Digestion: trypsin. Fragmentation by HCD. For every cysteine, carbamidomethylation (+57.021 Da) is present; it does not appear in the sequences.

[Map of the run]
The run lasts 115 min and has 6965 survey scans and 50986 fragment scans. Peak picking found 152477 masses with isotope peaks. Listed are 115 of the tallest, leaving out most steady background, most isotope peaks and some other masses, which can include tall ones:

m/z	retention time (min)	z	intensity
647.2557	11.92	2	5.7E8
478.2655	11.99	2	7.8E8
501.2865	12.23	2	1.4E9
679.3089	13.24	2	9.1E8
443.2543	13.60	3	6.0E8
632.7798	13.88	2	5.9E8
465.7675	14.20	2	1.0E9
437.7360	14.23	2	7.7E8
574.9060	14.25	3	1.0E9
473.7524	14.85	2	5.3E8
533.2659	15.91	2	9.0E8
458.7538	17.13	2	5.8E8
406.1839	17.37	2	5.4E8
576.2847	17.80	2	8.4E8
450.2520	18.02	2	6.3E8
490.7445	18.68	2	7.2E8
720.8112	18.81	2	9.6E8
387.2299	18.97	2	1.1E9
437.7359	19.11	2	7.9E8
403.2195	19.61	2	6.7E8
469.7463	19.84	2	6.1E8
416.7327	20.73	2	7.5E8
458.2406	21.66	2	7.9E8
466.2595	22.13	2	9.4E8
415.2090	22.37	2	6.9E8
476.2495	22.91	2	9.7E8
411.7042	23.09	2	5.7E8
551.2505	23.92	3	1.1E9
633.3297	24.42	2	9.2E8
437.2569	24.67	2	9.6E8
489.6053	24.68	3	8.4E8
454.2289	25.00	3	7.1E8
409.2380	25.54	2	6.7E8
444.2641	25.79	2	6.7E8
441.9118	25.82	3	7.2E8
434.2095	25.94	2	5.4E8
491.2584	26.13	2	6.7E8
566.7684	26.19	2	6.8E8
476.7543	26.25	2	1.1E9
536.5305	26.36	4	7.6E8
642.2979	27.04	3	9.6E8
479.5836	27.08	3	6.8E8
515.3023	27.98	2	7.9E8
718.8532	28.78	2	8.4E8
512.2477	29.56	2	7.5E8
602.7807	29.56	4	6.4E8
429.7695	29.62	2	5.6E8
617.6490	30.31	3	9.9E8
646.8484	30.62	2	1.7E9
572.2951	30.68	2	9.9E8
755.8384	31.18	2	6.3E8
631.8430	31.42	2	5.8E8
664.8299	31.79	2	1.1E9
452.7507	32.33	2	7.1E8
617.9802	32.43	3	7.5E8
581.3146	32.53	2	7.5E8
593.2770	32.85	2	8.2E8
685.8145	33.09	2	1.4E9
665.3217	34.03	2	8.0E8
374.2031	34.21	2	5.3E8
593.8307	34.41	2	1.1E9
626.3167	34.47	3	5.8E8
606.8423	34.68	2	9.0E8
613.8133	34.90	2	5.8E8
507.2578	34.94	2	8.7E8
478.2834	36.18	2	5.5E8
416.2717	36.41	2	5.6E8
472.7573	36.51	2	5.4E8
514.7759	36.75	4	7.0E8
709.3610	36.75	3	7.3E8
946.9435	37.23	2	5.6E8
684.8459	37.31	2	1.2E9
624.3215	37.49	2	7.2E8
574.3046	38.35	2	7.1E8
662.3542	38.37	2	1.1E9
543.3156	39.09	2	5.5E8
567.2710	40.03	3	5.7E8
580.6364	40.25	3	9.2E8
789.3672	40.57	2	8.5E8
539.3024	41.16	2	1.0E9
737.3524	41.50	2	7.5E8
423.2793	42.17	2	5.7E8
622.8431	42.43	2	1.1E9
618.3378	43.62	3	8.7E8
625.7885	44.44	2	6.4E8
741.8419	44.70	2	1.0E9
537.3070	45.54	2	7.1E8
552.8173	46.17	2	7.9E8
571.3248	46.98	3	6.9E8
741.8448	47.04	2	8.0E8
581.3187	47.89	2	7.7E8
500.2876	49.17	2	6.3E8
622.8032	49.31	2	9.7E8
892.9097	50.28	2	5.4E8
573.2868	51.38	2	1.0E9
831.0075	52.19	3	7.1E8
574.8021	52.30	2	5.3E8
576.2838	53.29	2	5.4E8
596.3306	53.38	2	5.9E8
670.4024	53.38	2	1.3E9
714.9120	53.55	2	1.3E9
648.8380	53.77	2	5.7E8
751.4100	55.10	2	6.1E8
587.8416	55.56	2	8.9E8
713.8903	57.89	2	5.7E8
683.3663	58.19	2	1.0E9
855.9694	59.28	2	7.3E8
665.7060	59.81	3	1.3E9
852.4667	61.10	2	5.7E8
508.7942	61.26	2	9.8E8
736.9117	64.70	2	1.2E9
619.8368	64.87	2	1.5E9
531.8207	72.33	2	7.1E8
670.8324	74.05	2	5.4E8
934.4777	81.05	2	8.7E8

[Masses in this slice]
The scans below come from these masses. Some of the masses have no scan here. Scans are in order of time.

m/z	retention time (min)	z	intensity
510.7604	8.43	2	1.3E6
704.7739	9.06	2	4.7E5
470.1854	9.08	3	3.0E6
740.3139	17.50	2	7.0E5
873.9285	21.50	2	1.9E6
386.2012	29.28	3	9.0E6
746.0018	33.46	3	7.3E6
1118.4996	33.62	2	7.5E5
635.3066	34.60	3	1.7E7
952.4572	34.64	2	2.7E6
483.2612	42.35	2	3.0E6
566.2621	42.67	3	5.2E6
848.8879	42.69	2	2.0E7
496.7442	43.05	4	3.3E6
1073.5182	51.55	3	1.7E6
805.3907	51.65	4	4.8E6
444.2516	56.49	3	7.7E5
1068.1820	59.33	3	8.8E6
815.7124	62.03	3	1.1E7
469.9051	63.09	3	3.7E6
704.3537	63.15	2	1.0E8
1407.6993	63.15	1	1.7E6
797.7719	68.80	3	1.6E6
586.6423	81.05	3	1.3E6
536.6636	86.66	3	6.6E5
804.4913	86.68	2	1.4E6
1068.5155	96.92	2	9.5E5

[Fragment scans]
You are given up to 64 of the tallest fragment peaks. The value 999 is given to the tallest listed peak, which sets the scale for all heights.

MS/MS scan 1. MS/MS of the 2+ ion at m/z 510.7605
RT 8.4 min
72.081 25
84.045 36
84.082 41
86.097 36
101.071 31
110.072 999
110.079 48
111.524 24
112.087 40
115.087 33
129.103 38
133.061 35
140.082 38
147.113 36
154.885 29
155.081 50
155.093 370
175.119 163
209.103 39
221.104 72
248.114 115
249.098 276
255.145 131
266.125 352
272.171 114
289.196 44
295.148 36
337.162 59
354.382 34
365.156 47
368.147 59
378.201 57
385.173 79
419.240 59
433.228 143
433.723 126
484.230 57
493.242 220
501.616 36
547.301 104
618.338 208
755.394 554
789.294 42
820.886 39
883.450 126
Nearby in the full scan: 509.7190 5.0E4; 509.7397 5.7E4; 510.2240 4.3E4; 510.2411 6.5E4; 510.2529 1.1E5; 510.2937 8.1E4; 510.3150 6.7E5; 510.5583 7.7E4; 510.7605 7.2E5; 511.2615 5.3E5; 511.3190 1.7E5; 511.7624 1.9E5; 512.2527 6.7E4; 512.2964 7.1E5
Peaks accounted for: 175.119 (y1) | 272.171 (y2) | 419.240 (y3) | 547.301 (y4) | 618.338 (y5) | 755.394 (y6) | 378.201 (y6^2+) | 883.450 (y7) | 266.125 (b2) | 255.145 (y2-NH3) | 248.114 (b2-H2O) | 249.098 (b2-NH3) | 385.173 (b3-H2O) | 209.103 (int(HA)) | 337.162 (int(QHA)) | 484.230 (int(HAQF)) | 84.045 (imm(Q-NH3)) | 101.071 (imm(Q)) | 110.072 (imm(H)) | 112.087 (imm(R-NH3))
ID: HQHAQFPR [very high, 99%]

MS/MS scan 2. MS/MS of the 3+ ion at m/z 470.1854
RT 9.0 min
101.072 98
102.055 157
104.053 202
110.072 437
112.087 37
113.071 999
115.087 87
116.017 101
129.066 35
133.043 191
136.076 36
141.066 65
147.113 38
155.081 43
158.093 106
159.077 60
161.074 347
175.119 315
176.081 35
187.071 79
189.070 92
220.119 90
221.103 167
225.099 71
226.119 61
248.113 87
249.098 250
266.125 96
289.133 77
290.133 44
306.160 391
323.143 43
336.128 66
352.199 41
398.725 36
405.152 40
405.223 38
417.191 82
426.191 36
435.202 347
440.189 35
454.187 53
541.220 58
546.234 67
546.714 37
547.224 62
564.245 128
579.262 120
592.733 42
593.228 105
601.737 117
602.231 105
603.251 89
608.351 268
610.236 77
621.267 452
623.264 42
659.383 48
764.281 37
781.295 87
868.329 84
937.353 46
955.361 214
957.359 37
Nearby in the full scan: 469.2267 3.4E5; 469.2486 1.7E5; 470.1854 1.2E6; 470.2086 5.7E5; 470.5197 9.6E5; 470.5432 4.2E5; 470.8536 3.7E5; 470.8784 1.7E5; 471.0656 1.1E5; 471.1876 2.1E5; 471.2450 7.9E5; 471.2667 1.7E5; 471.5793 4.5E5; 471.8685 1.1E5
Peaks accounted for: 175.119 (y1) | 306.160 (y2) | 435.202 (y3) | 564.245 (y4) | 621.267 (y5) | 781.295 (y6) | 868.329 (y7) | 955.361 (y8) | 546.714 (y9^2+) | 189.070 (b2) | 454.187 (b4) | 541.220 (b5) | 158.093 (y1-NH3) | 417.191 (y3-H2O) | 546.234 (y4-H2O) | 547.224 (y4-NH3) | 603.251 (y5-H2O) | 937.353 (y8-H2O) | 601.737 (y10-H2O^2+) | 602.231 (y10-NH3^2+) | 610.236 (b6-H2O) | 161.074 (a2) | 289.133 (a3) | 426.191 (a4) | 159.077 (int(GE-CO)) | 187.071 (int(GE)) | 225.099 (int(HS)) | 266.125 (int(QH)) | 440.189 (int(QHSS)) | 101.072 (imm(Q)) | 102.055 (imm(E)) | 104.053 (imm(M)) | 110.072 (imm(H)) | 112.087 (imm(R-NH3)) | 133.043 (imm(C(cam)))
ID: GMQHSSCGEEMR [very high, 99%]

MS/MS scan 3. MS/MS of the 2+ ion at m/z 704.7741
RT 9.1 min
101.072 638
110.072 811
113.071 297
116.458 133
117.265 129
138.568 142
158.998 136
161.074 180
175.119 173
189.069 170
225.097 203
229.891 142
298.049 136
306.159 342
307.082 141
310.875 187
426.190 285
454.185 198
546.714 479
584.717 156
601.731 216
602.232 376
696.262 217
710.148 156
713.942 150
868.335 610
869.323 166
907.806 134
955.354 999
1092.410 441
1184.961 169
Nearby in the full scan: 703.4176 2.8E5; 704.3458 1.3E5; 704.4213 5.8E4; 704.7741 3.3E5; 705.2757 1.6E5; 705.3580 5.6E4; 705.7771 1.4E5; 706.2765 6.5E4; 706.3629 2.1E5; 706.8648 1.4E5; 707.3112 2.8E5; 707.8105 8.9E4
The same neutral mass as scan 2, in a different charge state and at about the same time. The peaks in common include that scan's b2, b4, y1, y2, y7, y8 and y9^2+.
Peaks accounted for: 175.119 (y1) | 306.159 (y2) | 868.335 (y7) | 955.354 (y8) | 1092.410 (y9) | 546.714 (y9^2+) | 189.069 (b2) | 454.185 (b4) | 601.731 (y10-H2O^2+) | 602.232 (y10-NH3^2+) | 161.074 (a2) | 426.190 (a4) | 696.262 (prec-NH3^2+) | 225.097 (int(HS)) | 101.072 (imm(Q)) | 110.072 (imm(H))
ID: GMQHSSCGEEMR [very high, 99%]

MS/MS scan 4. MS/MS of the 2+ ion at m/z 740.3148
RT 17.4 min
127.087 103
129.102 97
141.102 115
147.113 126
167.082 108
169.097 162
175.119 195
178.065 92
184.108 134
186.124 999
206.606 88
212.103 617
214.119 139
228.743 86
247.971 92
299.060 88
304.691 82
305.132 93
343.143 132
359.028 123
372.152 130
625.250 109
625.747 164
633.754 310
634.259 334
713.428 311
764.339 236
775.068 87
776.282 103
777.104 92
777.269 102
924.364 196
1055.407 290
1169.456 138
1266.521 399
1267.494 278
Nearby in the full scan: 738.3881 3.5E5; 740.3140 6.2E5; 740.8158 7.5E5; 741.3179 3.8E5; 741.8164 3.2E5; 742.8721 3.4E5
Peaks accounted for: 147.113 (y1) | 764.339 (y7) | 924.364 (y8) | 1055.407 (y9) | 1169.456 (y10) | 1266.521 (y11) | 633.754 (y11^2+) | 214.119 (b2) | 129.102 (y1-H2O) | 625.250 (y11-NH3^2+) | 186.124 (a2) | 184.108 (int(PN-CO)) | 212.103 (int(PN)) | 343.143 (int(PNM)) | 625.747 (y11-NH3^2+ 13C) | 634.259 (y11^2+ 13C)
ID: NVPNMCGTDNTEK [very high, 99%]

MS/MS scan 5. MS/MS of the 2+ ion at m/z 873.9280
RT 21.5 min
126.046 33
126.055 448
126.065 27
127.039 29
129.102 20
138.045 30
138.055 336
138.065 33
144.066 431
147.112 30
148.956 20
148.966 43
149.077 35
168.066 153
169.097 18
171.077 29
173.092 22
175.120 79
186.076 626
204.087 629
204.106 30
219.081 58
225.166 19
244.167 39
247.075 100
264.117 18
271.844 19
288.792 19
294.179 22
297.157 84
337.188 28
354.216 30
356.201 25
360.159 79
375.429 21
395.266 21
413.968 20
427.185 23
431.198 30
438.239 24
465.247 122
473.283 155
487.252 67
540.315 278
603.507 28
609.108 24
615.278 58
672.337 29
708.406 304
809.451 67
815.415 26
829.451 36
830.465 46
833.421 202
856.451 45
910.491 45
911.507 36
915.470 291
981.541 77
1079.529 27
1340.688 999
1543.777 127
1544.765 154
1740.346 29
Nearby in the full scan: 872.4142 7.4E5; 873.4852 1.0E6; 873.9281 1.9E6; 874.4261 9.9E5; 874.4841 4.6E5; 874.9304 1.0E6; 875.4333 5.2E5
Peaks accounted for: 147.112 (y1) | 244.167 (y2) | 540.315 (y5) | 708.406 (y7) | 809.451 (y8) | 910.491 (y9) | 981.541 (y10) | 247.075 (b2) | 360.159 (b3) | 431.198 (b4) | 129.102 (y1-H2O) | 354.216 (y3-H2O) | 615.278 (b6-H2O) | 1079.529 (b11-H2O) | 219.081 (a2) | 138.055 (HexNAc fragment) | 144.066 (HexNAc fragment) | 168.066 (HexNAc-2H2O) | 186.076 (HexNAc-H2O) | 204.087 (HexNAc) | 1340.688 (Y0) | 1543.777 (Y1) | 169.097 (int(PA)) | 173.092 (int(AT)) | 297.157 (int(PAQ)) | 337.188 (int(PAPA)) | 465.247 (int(PAPAQ))
ID: DMIATTPAPAQPK + O-linked sugar of composition HexNAc2 (+406.159 Da) (site open) [high, 90%]

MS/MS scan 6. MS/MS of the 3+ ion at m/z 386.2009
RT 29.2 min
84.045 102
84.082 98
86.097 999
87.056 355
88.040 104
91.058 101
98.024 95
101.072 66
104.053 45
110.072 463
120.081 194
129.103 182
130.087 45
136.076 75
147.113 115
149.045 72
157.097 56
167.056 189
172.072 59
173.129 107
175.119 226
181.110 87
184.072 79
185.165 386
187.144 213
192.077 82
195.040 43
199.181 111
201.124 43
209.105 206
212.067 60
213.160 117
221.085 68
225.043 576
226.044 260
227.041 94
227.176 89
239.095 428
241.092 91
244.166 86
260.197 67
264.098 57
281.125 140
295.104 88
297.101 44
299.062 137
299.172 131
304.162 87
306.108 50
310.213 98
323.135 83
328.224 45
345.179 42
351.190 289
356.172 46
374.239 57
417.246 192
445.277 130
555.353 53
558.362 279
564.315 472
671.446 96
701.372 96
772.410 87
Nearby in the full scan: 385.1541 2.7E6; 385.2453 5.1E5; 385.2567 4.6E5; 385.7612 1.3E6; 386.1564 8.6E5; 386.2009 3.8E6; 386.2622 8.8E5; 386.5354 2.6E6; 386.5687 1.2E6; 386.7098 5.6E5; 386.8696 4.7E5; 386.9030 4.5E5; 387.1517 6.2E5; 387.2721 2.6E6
Peaks accounted for: 175.119 (y1) | 304.162 (y2) | 417.246 (y3) | 564.315 (y4) | 701.372 (y5) | 351.190 (y5^2+) | 772.410 (y6) | 212.067 (b2-NH3) | 87.056 (a1) | 356.172 (int(AHF)) | 84.045 (imm(E-H2O)) | 86.097 (imm(L/I)) | 110.072 (imm(H)) | 120.081 (imm(F))
ID: NNGVAHFLER [very high, 99%]

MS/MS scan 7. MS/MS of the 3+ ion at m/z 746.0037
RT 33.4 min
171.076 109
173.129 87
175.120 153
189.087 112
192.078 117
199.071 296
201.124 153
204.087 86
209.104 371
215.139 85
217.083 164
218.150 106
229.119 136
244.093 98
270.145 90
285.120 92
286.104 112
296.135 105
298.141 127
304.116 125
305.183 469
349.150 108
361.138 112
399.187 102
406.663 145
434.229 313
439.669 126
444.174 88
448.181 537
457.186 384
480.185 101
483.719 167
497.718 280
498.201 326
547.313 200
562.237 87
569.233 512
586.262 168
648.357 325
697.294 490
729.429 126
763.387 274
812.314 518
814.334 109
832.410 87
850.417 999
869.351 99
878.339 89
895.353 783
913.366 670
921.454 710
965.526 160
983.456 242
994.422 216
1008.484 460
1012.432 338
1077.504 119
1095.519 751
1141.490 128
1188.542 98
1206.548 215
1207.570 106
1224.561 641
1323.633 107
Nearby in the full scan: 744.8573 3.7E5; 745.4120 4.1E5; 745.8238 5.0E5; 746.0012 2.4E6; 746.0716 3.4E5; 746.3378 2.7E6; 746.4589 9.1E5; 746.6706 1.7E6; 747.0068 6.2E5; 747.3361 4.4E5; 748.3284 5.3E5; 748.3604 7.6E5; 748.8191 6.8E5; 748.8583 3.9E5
Peaks accounted for: 218.150 (y2) | 305.183 (y3) | 434.229 (y4) | 547.313 (y5) | 648.357 (y6) | 763.387 (y7) | 850.417 (y8) | 921.454 (y9) | 1008.484 (y10) | 1095.519 (y11) | 1224.561 (y12) | 1323.633 (y13) | 209.104 (b2) | 296.135 (b3) | 498.201 (b5) | 569.233 (b6) | 285.120 (b6^2+) | 697.294 (b7) | 349.150 (b7^2+) | 812.314 (b8) | 406.663 (b8^2+) | 913.366 (b9) | 457.186 (b9^2+) | 1012.432 (b10) | 1141.490 (b11) | 201.124 (y2-NH3) | 832.410 (y8-H2O) | 1077.504 (y11-H2O) | 1206.548 (y12-H2O) | 480.185 (b5-H2O) | 895.353 (b9-H2O) | 448.181 (b9-H2O^2+) | 994.422 (b10-H2O) | 497.718 (b10-H2O^2+) | 562.237 (b11-H2O^2+) | 189.087 (int(DT-CO)) | 199.071 (int(DT-H2O)) | 215.139 (int(TL)) | 217.083 (int(DT)) | 229.119 (int(VE)) | 244.093 (int(QD)) | 286.104 (int(ESS-H2O)) | 304.116 (int(ESS)) | 361.138 (int(SSDA))
ID: AHSSDAQDTVESSASDTLESAK [very high, 99%]

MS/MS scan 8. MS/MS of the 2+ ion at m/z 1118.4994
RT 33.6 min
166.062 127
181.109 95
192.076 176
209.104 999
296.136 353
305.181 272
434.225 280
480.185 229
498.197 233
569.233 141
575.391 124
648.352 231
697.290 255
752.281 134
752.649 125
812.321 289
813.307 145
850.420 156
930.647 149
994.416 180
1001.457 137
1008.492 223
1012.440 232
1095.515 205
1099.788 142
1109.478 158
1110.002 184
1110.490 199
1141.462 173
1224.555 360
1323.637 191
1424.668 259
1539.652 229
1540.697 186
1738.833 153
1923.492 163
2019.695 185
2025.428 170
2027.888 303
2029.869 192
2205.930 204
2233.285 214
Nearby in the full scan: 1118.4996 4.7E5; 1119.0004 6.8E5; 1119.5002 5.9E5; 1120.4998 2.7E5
Same neutral mass as scan 7, at another charge and at about the same time. Shared peaks include scan 7's y3, y4, y6, y8, y10, y11, y12 and y13.
Peaks accounted for: 305.181 (y3) | 434.225 (y4) | 648.352 (y6) | 850.420 (y8) | 1008.492 (y10) | 1095.515 (y11) | 1224.555 (y12) | 1323.637 (y13) | 1424.668 (y14) | 2027.888 (y20) | 209.104 (b2) | 296.136 (b3) | 498.197 (b5) | 569.233 (b6) | 697.290 (b7) | 812.321 (b8) | 1012.440 (b10) | 1141.462 (b11) | 480.185 (b5-H2O) | 994.416 (b10-H2O) | 181.109 (a2) | 1109.478 (prec-H2O^2+) | 1110.002 (prec-NH3^2+)
ID: AHSSDAQDTVESSASDTLESAK [very high, 99%]

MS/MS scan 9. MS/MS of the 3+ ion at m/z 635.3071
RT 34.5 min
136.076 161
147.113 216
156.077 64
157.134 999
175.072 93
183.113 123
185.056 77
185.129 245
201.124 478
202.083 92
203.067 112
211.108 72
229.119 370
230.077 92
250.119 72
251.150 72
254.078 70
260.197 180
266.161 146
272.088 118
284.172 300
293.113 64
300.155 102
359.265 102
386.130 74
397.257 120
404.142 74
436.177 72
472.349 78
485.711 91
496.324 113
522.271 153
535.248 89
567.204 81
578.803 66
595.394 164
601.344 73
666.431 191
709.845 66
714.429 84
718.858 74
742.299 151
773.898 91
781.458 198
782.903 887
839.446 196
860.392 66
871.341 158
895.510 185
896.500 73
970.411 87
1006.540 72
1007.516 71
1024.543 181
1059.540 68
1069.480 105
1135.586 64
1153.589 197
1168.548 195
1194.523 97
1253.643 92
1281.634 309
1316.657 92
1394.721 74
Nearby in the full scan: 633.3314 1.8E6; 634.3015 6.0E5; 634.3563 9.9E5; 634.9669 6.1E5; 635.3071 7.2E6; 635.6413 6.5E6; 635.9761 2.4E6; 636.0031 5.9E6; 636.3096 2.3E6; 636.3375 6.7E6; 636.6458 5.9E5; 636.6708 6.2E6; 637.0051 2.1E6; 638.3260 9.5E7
Peaks accounted for: 147.113 (y1) | 260.197 (y2) | 359.265 (y3) | 472.349 (y4) | 666.431 (y6) | 781.458 (y7) | 1024.543 (y9) | 1153.589 (y10) | 1316.657 (y11) | 860.392 (y15^2+) | 185.129 (b2) | 300.155 (b3) | 1006.540 (y9-H2O) | 1007.516 (y9-NH3) | 157.134 (a2) | 404.142 (int(DSSN)) | 136.076 (imm(Y))
ID: AIDSSNYEENN(deam)GHLVIK [very high, 99%]

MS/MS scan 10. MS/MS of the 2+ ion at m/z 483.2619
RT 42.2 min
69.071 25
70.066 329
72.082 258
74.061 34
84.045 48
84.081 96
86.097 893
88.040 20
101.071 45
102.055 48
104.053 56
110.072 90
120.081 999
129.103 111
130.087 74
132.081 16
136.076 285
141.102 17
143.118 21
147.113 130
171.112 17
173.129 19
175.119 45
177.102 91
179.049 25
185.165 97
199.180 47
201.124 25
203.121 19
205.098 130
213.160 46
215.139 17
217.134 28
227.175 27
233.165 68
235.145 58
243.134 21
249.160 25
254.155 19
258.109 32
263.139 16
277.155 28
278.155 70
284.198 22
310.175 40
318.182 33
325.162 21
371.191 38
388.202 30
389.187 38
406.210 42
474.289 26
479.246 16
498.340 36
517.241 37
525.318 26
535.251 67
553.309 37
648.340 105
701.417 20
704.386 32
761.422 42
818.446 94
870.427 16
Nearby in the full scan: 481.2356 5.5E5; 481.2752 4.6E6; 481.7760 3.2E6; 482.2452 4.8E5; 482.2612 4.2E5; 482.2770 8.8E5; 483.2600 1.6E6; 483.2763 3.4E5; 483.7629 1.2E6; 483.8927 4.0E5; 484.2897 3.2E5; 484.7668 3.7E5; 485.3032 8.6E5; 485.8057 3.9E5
Peaks accounted for: 147.113 (y1) | 278.155 (y2) | 406.210 (y3) | 535.251 (y4) | 648.340 (y5) | 761.422 (y6) | 818.446 (y7) | 205.098 (b2) | 318.182 (b3) | 129.103 (y1-H2O) | 130.087 (y1-NH3) | 388.202 (y3-H2O) | 389.187 (y3-NH3) | 517.241 (y4-H2O) | 177.102 (a2) | 143.118 (int(GL-CO)) | 171.112 (int(GL)) | 199.180 (int(LI-CO)) | 215.139 (int(IE-CO)) | 227.175 (int(LI)) | 243.134 (int(IE)) | 258.109 (int(EQ)) | 284.198 (int(GLI)) | 371.191 (int(IEQ)) | 84.045 (imm(E-H2O)) | 84.081 (imm(K-NH3)) | 86.097 (imm(L/I)) | 101.071 (imm(Q)) | 102.055 (imm(E)) | 104.053 (imm(M)) | 120.081 (imm(F))
ID: FGLIEQMK [very high, 99%]

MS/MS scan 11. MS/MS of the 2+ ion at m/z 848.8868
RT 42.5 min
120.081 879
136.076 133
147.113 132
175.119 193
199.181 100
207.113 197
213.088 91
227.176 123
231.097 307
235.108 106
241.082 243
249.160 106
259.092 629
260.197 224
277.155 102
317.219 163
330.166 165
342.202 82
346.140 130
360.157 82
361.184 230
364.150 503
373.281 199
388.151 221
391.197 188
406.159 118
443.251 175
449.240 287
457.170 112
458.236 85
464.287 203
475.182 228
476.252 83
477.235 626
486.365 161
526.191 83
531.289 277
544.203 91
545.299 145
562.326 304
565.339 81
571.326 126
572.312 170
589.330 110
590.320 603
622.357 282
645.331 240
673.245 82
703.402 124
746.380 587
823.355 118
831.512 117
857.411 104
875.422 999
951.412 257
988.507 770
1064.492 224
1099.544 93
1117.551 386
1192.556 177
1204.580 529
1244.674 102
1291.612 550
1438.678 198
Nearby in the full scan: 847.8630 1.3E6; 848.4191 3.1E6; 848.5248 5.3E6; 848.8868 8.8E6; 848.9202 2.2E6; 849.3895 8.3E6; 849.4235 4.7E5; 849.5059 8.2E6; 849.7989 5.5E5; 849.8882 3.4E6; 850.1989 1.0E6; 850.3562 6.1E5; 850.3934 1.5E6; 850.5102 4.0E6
Peaks accounted for: 175.119 (y1) | 361.184 (y3) | 531.289 (y5) | 645.331 (y6) | 746.380 (y7) | 875.422 (y8) | 988.507 (y9) | 1117.551 (y10) | 1204.580 (y11) | 1291.612 (y12) | 1438.678 (y13) | 259.092 (b2) | 406.159 (b3) | 857.411 (y8-H2O) | 1099.544 (y10-H2O) | 241.082 (b2-H2O) | 388.151 (b3-H2O) | 475.182 (b4-H2O) | 231.097 (a2) | 207.113 (int(FS-CO)) | 235.108 (int(FS)) | 330.166 (int(SEI)) | 346.140 (int(EFS-H2O)) | 364.150 (int(EFS)) | 120.081 (imm(F))
ID: EEFSSEIETNGLGER [very high, 99%]

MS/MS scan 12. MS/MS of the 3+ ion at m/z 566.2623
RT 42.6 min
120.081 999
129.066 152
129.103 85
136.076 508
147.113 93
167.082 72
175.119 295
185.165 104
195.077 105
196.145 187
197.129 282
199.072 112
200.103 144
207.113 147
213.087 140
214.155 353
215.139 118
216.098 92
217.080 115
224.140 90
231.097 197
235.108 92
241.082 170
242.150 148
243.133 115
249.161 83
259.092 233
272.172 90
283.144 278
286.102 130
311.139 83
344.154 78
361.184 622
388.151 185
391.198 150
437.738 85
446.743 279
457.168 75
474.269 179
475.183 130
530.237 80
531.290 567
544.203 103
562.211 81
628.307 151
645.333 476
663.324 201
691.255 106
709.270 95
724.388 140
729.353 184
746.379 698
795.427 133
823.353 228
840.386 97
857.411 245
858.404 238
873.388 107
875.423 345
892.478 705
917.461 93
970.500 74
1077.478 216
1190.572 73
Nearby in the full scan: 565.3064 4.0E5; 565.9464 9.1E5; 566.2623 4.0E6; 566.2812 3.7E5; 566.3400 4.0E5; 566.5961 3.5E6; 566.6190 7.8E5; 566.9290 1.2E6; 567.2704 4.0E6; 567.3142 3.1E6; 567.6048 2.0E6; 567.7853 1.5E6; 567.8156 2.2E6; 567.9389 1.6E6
Same neutral mass as scan 11, in a different charge state and at about the same time. Recurring here: scan 11's b2, y1, y3, y5, y6, y7 and y8.
Peaks accounted for: 175.119 (y1) | 361.184 (y3) | 474.269 (y4) | 531.290 (y5) | 645.333 (y6) | 746.379 (y7) | 875.423 (y8) | 259.092 (b2) | 709.270 (b6) | 344.154 (y3-NH3) | 628.307 (y6-NH3) | 729.353 (y7-NH3) | 857.411 (y8-H2O) | 858.404 (y8-NH3) | 970.500 (y9-H2O) | 241.082 (b2-H2O) | 388.151 (b3-H2O) | 475.183 (b4-H2O) | 562.211 (b5-H2O) | 691.255 (b6-H2O) | 231.097 (a2) | 199.072 (int(SE-H2O)) | 207.113 (int(FS-CO)) | 215.139 (int(EI-CO)) | 216.098 (int(TN)) | 217.080 (int(SE)) | 235.108 (int(FS)) | 243.133 (int(EI)) | 120.081 (imm(F))
ID: EEFSSEIETNGLGER [very high, 99%]

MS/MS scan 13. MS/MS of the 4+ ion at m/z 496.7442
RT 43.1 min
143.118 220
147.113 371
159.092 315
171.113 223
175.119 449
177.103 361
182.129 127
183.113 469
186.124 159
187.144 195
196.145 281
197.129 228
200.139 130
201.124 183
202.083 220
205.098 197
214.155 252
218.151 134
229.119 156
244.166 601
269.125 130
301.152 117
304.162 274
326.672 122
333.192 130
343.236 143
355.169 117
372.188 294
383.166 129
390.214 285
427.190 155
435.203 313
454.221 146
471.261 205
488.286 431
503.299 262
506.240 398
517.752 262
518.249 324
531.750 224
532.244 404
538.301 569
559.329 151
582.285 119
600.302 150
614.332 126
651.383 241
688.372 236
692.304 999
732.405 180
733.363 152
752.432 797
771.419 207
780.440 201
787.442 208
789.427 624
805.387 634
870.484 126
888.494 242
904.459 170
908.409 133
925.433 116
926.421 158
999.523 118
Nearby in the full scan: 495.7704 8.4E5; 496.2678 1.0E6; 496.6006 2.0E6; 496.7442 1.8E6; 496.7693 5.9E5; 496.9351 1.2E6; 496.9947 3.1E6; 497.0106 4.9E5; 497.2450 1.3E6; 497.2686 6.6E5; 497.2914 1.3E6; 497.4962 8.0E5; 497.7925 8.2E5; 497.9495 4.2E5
Peaks accounted for: 175.119 (y1) | 304.162 (y2) | 435.203 (y3) | 506.240 (y4) | 692.304 (y6) | 805.387 (y7) | 904.459 (y8) | 600.302 (y11^2+) | 925.433 (b8-H2O) | 926.421 (b8-NH3) | 531.750 (b9-H2O^2+) | 532.244 (b9-NH3^2+) | 200.139 (a2) | 383.166 (int(HSSA)) | 159.092 (imm(W))
ID: QVFWHSSAHVLGEAMER [very high, 99%]
Likely also present: VASNVEVGTQLGWK, 3+, precursor 496.60. Ions: 147.113 (y1) | 171.113 (b2) | 333.192 (y2) | 372.188 (b4) | 390.214 (y3) | 471.261 (b5) | 503.299 (y4) | 732.405 (y6) | 789.427 (y7) | 888.494 (y8)

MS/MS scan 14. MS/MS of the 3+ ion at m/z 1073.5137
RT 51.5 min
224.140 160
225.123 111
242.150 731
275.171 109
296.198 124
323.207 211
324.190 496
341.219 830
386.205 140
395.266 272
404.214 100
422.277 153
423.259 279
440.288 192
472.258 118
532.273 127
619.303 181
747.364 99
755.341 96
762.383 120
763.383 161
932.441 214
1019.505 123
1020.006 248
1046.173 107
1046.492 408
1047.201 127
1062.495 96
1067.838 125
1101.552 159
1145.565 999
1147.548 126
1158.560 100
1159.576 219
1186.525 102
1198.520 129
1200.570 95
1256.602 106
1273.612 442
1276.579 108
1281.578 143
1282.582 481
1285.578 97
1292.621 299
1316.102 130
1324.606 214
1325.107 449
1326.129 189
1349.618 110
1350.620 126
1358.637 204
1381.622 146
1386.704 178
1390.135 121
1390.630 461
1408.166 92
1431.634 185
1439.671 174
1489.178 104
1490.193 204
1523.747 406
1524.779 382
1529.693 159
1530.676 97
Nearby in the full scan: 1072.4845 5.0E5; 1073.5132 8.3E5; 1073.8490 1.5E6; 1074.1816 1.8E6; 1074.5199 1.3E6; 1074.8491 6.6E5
Peaks accounted for: 275.171 (y2) | 404.214 (y3) | 532.273 (y4) | 619.303 (y5) | 747.364 (y6) | 932.441 (y8) | 1046.492 (y9) | 1159.576 (y10) | 1273.612 (y11) | 1386.704 (y12) | 1523.747 (y13) | 762.383 (y13^2+) | 1019.505 (y18^2+) | 1324.606 (y23^2+) | 1390.135 (y24^2+) | 1439.671 (y25^2+) | 1489.178 (y26^2+) | 242.150 (b2) | 341.219 (b3) | 440.288 (b4) | 1408.166 (b25^2+) | 386.205 (y3-H2O) | 1256.602 (y11-NH3) | 1316.102 (y23-NH3^2+) | 1381.622 (y24-NH3^2+) | 224.140 (b2-H2O) | 225.123 (b2-NH3) | 323.207 (b3-H2O) | 324.190 (b3-NH3) | 422.277 (b4-H2O) | 423.259 (b4-NH3) | 1067.838 (prec-NH3^3+) | 1020.006 (y18^2+ 13C) | 1325.107 (y23^2+ 13C)
ID: QLVVMGEM(ox)NYGENTIHININGQQSQEQK [very high, 98%]

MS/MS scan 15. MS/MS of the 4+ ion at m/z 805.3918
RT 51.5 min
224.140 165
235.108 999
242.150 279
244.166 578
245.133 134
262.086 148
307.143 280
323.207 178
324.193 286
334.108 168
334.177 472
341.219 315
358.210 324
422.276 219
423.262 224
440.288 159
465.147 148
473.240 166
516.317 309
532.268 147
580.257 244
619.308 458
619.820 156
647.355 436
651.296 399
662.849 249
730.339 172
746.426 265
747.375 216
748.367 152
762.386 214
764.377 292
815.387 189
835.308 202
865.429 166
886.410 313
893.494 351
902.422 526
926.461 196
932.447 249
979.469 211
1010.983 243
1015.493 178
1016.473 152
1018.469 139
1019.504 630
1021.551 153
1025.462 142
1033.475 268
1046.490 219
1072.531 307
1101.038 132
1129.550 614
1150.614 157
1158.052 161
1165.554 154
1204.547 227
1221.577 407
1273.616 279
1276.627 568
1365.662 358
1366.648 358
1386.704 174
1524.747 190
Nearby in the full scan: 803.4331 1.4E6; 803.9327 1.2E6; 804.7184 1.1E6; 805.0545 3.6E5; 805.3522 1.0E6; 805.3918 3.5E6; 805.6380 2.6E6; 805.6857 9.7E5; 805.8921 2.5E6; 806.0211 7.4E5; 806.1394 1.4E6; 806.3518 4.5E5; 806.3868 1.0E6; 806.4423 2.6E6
Same neutral mass as scan 14, at another charge and at about the same time. Recurring here: scan 14's y5, y6, y8, y9, y11, y12, y13^2+ and y18^2+.
Peaks accounted for: 532.268 (y4) | 619.308 (y5) | 747.375 (y6) | 932.447 (y8) | 1046.490 (y9) | 1273.616 (y11) | 1386.704 (y12) | 762.386 (y13^2+) | 926.461 (y16^2+) | 1019.504 (y18^2+) | 1101.038 (y19^2+) | 1158.052 (y20^2+) | 242.150 (b2) | 341.219 (b3) | 440.288 (b4) | 1018.469 (b9) | 730.339 (y6-NH3) | 1010.983 (y18-NH3^2+) | 224.140 (b2-H2O) | 323.207 (b3-H2O) | 324.193 (b3-NH3) | 422.276 (b4-H2O) | 423.262 (b4-NH3) | 886.410 (b8-H2O) | 334.108 (int(GEM(ox))) | 465.147 (int(MGEM(ox)))
ID: QLVVMGEM(ox)NYGENTIHININGQQSQEQK [moderate, 70%]; alternatively QLVVM(ox)GEMNYGENTIHININGQQSQEQK [very low, 20%]
Positional isomers that this scan does not fully resolve.
Likely also present: EGICGSCAMNIGGQNTLACICK, 3+, precursor 805.35. Ions: 307.143 (y2) | 580.257 (y4) | 651.296 (y5) | 764.377 (y6) | 835.308 (b8) | 865.429 (y7) | 979.469 (y8) | 1221.577 (y11)

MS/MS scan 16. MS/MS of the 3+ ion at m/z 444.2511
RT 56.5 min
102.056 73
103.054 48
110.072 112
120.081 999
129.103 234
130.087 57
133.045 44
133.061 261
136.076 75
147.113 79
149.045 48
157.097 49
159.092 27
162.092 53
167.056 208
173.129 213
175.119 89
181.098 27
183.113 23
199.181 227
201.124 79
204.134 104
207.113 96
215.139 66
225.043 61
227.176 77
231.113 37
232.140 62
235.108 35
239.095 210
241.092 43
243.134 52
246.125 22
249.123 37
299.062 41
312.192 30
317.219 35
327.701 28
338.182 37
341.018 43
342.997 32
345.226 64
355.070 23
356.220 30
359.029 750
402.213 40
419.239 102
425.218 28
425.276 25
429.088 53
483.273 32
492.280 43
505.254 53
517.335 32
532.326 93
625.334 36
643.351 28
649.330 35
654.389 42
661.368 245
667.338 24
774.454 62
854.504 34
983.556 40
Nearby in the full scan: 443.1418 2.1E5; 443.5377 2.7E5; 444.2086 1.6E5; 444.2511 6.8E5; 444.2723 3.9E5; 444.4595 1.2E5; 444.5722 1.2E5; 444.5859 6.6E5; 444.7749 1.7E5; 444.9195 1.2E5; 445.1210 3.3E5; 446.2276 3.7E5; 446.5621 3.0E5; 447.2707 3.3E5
Peaks accounted for: 147.113 (y1) | 204.134 (y2) | 317.219 (y3) | 517.335 (y5) | 654.389 (y6) | 327.701 (y6^2+) | 854.504 (y8) | 983.556 (y9) | 492.280 (y9^2+) | 235.108 (b2) | 129.103 (y1-H2O) | 130.087 (y1-NH3) | 483.273 (y9-H2O^2+) | 207.113 (a2) | 338.182 (int(SIH)) | 102.056 (imm(E)) | 110.072 (imm(H)) | 120.081 (imm(F))
ID: FSIESIHSIIGK [very high, 99%]

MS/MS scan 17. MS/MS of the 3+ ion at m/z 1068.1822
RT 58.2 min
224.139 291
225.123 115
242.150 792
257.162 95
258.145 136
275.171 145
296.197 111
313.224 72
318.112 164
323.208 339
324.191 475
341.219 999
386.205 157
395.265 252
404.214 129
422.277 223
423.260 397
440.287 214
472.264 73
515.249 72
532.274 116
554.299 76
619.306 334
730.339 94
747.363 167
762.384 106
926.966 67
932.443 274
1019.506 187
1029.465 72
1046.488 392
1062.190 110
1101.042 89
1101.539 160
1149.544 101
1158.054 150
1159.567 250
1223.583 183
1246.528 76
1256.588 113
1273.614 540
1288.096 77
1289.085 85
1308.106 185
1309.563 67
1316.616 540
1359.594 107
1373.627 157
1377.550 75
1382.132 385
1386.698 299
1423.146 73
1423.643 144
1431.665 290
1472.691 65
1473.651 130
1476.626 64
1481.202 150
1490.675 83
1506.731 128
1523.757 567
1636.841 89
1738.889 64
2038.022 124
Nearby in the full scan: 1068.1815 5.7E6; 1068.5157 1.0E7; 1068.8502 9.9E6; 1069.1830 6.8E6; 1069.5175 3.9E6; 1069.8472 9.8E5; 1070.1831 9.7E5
Relative to scan 14, the neutral mass is about 15.99 Da lighter. Recurring here: scan 14's y8, y9, y10, y11, y12, y13, y13^2+ and y18^2+. Moved by the same mass, divided by the ion's charge: that scan's y23^2+ to 1316.616, y24^2+ to 1382.132, y25^2+ to 1431.665, y26^2+ to 1481.202.
Peaks accounted for: 275.171 (y2) | 404.214 (y3) | 532.274 (y4) | 619.306 (y5) | 747.363 (y6) | 932.443 (y8) | 1046.488 (y9) | 1159.567 (y10) | 1273.614 (y11) | 1386.698 (y12) | 1523.757 (y13) | 762.384 (y13^2+) | 1636.841 (y14) | 1019.506 (y18^2+) | 1101.042 (y19^2+) | 1158.054 (y20^2+) | 1223.583 (y21^2+) | 1288.096 (y22^2+) | 1316.616 (y23^2+) | 1382.132 (y24^2+) | 1431.665 (y25^2+) | 1481.202 (y26^2+) | 242.150 (b2) | 341.219 (b3) | 440.287 (b4) | 257.162 (y2-H2O) | 258.145 (y2-NH3) | 386.205 (y3-H2O) | 515.249 (y4-NH3) | 730.339 (y6-NH3) | 1029.465 (y9-NH3) | 1256.588 (y11-NH3) | 1506.731 (y13-NH3) | 1149.544 (y20-NH3^2+) | 1308.106 (y23-NH3^2+) | 1373.627 (y24-NH3^2+) | 1423.146 (y25-NH3^2+) | 1472.691 (y26-NH3^2+) | 224.139 (b2-H2O) | 225.123 (b2-NH3) | 323.208 (b3-H2O) | 324.191 (b3-NH3) | 422.277 (b4-H2O) | 423.260 (b4-NH3) | 554.299 (b5-NH3) | 313.224 (a3) | 318.112 (int(MGE)) | 1101.539 (y19^2+ 13C) | 1423.643 (y25-NH3^2+ 13C)
ID: QLVVMGEMNYGENTIHININGQQSQEQK [very high, 99%]

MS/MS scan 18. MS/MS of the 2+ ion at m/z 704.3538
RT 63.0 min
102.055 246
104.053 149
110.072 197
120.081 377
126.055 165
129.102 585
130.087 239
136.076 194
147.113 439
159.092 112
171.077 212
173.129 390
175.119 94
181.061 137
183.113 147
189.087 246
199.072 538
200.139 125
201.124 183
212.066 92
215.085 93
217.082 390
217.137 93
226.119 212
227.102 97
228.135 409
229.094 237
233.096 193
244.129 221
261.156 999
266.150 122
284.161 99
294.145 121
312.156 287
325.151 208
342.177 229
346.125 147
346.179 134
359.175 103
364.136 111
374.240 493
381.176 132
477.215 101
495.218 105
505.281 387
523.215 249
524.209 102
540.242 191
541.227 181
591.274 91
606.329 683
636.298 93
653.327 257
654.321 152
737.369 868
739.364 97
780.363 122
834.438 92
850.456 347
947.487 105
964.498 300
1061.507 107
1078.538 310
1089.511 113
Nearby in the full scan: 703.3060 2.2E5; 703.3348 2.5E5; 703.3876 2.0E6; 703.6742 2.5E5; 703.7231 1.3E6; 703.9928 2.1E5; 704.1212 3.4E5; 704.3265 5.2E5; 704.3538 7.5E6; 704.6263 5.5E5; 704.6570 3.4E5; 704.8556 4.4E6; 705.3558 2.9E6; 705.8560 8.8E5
Peaks accounted for: 147.113 (y1) | 261.156 (y2) | 374.240 (y3) | 505.281 (y4) | 606.329 (y5) | 737.369 (y6) | 850.456 (y7) | 964.498 (y8) | 1078.538 (y9) | 217.082 (b2) | 129.102 (y1-H2O) | 130.087 (y1-NH3) | 244.129 (y2-NH3) | 1061.507 (y9-NH3) | 199.072 (b2-H2O) | 312.156 (b3-H2O) | 540.242 (b5-H2O) | 541.227 (b5-NH3) | 653.327 (b6-H2O) | 102.055 (a1) | 189.087 (a2) | 173.129 (int(SL-CO)) | 183.113 (int(SL-H2O)) | 200.139 (int(LN-CO)) | 201.124 (int(SL)) | 215.085 (int(MT-H2O)) | 228.135 (int(LN)) | 229.094 (int(NN)) | 233.096 (int(MT)) | 342.177 (int(LNN)) | 346.125 (int(MTM-H2O)) | 346.179 (int(LMT)) | 359.175 (int(NLM)) | 364.136 (int(MTM)) | 104.053 (imm(M))
ID: ESLNNLMTMLNK [very high, 99%]

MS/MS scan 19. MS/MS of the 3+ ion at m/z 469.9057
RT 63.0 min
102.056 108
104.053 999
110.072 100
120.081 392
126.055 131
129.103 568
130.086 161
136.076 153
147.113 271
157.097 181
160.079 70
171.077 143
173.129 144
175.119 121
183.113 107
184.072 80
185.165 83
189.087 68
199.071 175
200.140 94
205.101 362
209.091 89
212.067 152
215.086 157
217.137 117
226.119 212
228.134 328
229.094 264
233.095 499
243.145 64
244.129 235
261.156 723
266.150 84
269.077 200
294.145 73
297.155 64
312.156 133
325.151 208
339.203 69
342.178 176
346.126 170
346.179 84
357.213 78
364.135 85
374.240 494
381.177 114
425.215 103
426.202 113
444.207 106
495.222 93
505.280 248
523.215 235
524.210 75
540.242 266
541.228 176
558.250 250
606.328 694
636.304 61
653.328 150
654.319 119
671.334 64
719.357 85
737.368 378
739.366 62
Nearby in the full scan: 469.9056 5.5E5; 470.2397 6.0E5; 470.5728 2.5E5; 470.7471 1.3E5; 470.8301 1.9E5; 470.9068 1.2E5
The same neutral mass as scan 18, at another charge and at about the same time. The peaks in common include scan 18's y1, y2, y3, y4, y5 and y6.
Peaks accounted for: 147.113 (y1) | 261.156 (y2) | 374.240 (y3) | 505.280 (y4) | 606.328 (y5) | 737.368 (y6) | 444.207 (b4) | 558.250 (b5) | 671.334 (b6) | 129.103 (y1-H2O) | 130.086 (y1-NH3) | 243.145 (y2-H2O) | 244.129 (y2-NH3) | 357.213 (y3-NH3) | 719.357 (y6-H2O) | 199.071 (b2-H2O) | 312.156 (b3-H2O) | 426.202 (b4-H2O) | 540.242 (b5-H2O) | 541.228 (b5-NH3) | 653.328 (b6-H2O) | 102.056 (a1) | 189.087 (a2) | 200.140 (int(LN-CO)) | 205.101 (int(MT-CO)) | 215.086 (int(MT-H2O)) | 228.134 (int(LN)) | 229.094 (int(NN)) | 233.095 (int(MT)) | 342.178 (int(LNN)) | 346.126 (int(MTM-H2O)) | 346.179 (int(LMT)) | 364.135 (int(MTM)) | 104.053 (imm(M))
ID: ESLNNLMTMLNK [very high, 99%]

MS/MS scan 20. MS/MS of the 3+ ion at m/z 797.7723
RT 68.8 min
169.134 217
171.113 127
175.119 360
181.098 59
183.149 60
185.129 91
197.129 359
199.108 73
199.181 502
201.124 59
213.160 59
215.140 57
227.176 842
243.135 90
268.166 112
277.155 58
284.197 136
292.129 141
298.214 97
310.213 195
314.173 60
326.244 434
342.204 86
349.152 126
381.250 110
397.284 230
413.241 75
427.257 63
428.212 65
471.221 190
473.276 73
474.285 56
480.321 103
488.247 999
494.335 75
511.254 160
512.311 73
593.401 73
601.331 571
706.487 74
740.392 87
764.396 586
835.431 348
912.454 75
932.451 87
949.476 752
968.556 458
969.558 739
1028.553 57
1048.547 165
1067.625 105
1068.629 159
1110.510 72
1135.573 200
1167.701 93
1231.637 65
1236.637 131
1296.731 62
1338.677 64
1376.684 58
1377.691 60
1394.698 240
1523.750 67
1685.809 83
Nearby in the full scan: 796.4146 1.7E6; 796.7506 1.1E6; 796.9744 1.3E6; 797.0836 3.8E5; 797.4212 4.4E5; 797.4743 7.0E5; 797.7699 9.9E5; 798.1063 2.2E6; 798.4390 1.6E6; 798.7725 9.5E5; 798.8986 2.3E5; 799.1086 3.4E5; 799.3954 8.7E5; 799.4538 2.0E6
Peaks accounted for: 175.119 (y1) | 488.247 (y4) | 601.331 (y5) | 764.396 (y6) | 835.431 (y7) | 949.476 (y8) | 1048.547 (y9) | 1135.573 (y10) | 1394.698 (y13) | 1685.809 (y15) | 227.176 (b2) | 326.244 (b3) | 397.284 (b4) | 494.335 (b5) | 593.401 (b6) | 706.487 (b7) | 471.221 (y4-NH3) | 932.451 (y8-NH3) | 1376.684 (y13-H2O) | 199.181 (a2) | 169.134 (int(PV-CO)) | 171.113 (int(VA)) | 181.098 (int(PT-H2O)) | 197.129 (int(PV)) | 199.108 (int(PT)) | 213.160 (int(LV)) | 268.166 (int(VAP)) | 277.155 (int(IY)) | 284.197 (int(LVA)) | 292.129 (int(YQ)) | 310.213 (int(PVI)) | 349.152 (int(YQG)) | 381.250 (int(LVAP)) | 473.276 (int(PVIY)) | 1377.691 (y13-H2O 13C)
ID: ILVAPVIYQGTTSVNAYLPTDR [very high, 99%]
Likely also present: LALEVVPGAIINEVR, 2+, precursor 796.97. Ions: 185.129 (b2) | 298.214 (b3) | 427.257 (b4) | 968.556 (y9) | 1067.625 (y10)

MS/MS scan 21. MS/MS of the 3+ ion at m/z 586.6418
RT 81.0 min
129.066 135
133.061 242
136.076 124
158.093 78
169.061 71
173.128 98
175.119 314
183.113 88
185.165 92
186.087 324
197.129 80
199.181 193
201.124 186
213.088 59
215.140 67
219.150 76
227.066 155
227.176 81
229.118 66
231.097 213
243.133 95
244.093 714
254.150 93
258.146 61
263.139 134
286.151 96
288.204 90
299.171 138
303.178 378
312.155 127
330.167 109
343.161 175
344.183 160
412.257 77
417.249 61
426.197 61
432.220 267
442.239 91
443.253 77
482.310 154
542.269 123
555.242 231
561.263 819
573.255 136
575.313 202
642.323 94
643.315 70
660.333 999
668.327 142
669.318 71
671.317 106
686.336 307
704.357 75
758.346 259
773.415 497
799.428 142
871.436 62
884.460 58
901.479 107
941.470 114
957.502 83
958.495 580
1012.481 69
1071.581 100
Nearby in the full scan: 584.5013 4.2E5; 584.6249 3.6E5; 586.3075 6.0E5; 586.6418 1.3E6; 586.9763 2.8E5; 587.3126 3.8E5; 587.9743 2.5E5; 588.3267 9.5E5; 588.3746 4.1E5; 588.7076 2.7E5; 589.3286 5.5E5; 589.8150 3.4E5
Peaks accounted for: 175.119 (y1) | 303.178 (y2) | 432.220 (y3) | 561.263 (y4) | 660.333 (y5) | 773.415 (y6) | 901.479 (y7) | 958.495 (y8) | 1071.581 (y9) | 244.093 (b2) | 343.161 (b3) | 573.255 (b5) | 686.336 (b6) | 799.428 (b7) | 158.093 (y1-NH3) | 286.151 (y2-NH3) | 642.323 (y5-H2O) | 442.239 (y7-H2O^2+) | 941.470 (y8-NH3) | 227.066 (b2-NH3) | 426.197 (b4-H2O) | 555.242 (b5-H2O) | 668.327 (b6-H2O) | 173.128 (int(VT-CO)) | 183.113 (int(VT-H2O)) | 186.087 (int(GQ)) | 199.181 (int(LI-CO)) | 201.124 (int(VT)) | 213.088 (int(TE-H2O)) | 215.140 (int(EL-CO)) | 227.176 (int(LI)) | 229.118 (int(VE)) | 231.097 (int(TE)) | 243.133 (int(EL)) | 299.171 (int(IGQ)) | 312.155 (int(VTE-H2O)) | 330.167 (int(VTE)) | 344.183 (int(TEL)) | 412.257 (int(LIGQ)) | 443.253 (int(VTEL))
ID: DQVTELIGQLVEEQR at M+1 [very high, 99%]

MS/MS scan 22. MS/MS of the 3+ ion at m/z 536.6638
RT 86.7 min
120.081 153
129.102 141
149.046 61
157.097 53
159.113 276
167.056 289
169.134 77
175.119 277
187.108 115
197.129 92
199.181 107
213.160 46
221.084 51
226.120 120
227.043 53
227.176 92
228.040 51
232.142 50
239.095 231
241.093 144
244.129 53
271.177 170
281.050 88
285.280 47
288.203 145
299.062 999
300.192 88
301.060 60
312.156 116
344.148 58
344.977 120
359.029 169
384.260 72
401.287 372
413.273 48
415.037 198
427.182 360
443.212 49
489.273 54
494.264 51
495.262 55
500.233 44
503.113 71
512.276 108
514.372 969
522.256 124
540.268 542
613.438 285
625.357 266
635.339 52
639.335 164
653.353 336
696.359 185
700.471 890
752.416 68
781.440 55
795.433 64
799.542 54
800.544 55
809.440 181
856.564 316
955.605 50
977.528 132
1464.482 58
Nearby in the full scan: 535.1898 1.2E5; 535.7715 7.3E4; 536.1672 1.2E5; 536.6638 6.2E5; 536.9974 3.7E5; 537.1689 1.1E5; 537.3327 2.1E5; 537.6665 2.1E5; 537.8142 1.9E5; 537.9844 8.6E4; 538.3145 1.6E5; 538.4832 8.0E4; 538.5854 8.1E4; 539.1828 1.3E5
Peaks accounted for: 175.119 (y1) | 288.203 (y2) | 401.287 (y3) | 514.372 (y4) | 613.438 (y5) | 700.471 (y6) | 799.542 (y7) | 856.564 (y8) | 540.268 (b5) | 653.353 (b6) | 752.416 (b7) | 809.440 (b8) | 271.177 (y2-NH3) | 384.260 (y3-NH3) | 522.256 (b5-H2O) | 635.339 (b6-H2O) | 977.528 (b10-H2O) | 512.276 (a5) | 625.357 (a6) | 129.102 (int(VG-CO)) | 157.097 (int(VG)) | 159.113 (int(VS-CO)) | 169.134 (int(PV-CO)) | 187.108 (int(VS)) | 197.129 (int(PV)) | 199.181 (int(LL-CO)) | 213.160 (int(IV)) | 226.120 (int(GVS-H2O)) | 227.176 (int(LL)) | 244.129 (int(GVS)) | 300.192 (int(SVL)) | 312.156 (int(PVD)) | 344.148 (int(DDI)) | 413.273 (int(SVLL)) | 427.182 (int(PVDD)) | 443.212 (int(VDDI)) | 639.335 (int(PVDDIV)) | 800.544 (y7 13C)
ID: IPVDDIVGVSVLLLR [very high, 98%]

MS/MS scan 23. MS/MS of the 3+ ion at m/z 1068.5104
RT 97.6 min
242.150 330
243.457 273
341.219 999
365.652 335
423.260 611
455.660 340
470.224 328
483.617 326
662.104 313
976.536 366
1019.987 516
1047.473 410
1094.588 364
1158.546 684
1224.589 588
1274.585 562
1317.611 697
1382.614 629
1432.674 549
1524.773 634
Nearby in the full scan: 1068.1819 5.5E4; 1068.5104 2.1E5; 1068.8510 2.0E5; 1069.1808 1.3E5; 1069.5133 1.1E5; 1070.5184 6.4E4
Relative to scan 17, the neutral mass is about 0.98 Da heavier. The peaks in common include scan 17's b2 and b3. Shifted by that mass, divided by the ion's charge: that scan's y9 to 1047.473, y11 to 1274.585, y18^2+ to 1019.987, y20^2+ to 1158.546, y24^2+ to 1382.614.
Peaks accounted for: 1047.473 (y9) | 1274.585 (y11) | 1019.987 (y18^2+) | 1158.546 (y20^2+) | 1382.614 (y24^2+) | 242.150 (b2) | 341.219 (b3) | 423.260 (b4-NH3)
ID: QLVVMGEMNYGENTIHININ(deam)GQQSQEQK [moderate, 65%]; alternatively QLVVMGEMNYGENTIHININGQ(deam)QSQEQK [very low, 5%]
Positional isomers that this scan does not fully resolve.

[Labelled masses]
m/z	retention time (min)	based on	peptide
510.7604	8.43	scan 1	HQHAQFPR
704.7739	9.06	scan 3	GMQHSSCGEEMR
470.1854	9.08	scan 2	GMQHSSCGEEMR
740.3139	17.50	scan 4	NVPNMCGTDNTEK
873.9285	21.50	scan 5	DMIATTPAPAQPK and O-linked sugar of composition HexNAc2 (+406.159 Da), position not fixed by the fragments
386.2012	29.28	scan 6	NNGVAHFLER
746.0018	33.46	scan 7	AHSSDAQDTVESSASDTLESAK
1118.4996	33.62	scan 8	AHSSDAQDTVESSASDTLESAK
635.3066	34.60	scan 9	AIDSSNYEENN(deam)GHLVIK
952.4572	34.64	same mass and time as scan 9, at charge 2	AIDSSNYEENN(deam)GHLVIK
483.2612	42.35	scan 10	FGLIEQMK
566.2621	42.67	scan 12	EEFSSEIETNGLGER
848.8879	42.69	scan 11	EEFSSEIETNGLGER
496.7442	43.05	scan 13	QVFWHSSAHVLGEAMER
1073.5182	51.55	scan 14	QLVVMGEM(ox)NYGENTIHININGQQSQEQK
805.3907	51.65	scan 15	QLVVMGEM(ox)NYGENTIHININGQQSQEQK (site uncertain)
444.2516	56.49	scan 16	FSIESIHSIIGK
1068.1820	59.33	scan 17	QLVVMGEMNYGENTIHININGQQSQEQK
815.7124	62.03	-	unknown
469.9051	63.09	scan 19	ESLNNLMTMLNK
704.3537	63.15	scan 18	ESLNNLMTMLNK
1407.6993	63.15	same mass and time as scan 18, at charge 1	ESLNNLMTMLNK
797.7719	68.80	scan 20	ILVAPVIYQGTTSVNAYLPTDR
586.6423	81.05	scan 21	DQVTELIGQLVEEQR at M+1
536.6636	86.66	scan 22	IPVDDIVGVSVLLLR
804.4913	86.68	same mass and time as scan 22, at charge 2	IPVDDIVGVSVLLLR
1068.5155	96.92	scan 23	QLVVMGEMNYGENTIHININ(deam)GQQSQEQK (uncertain)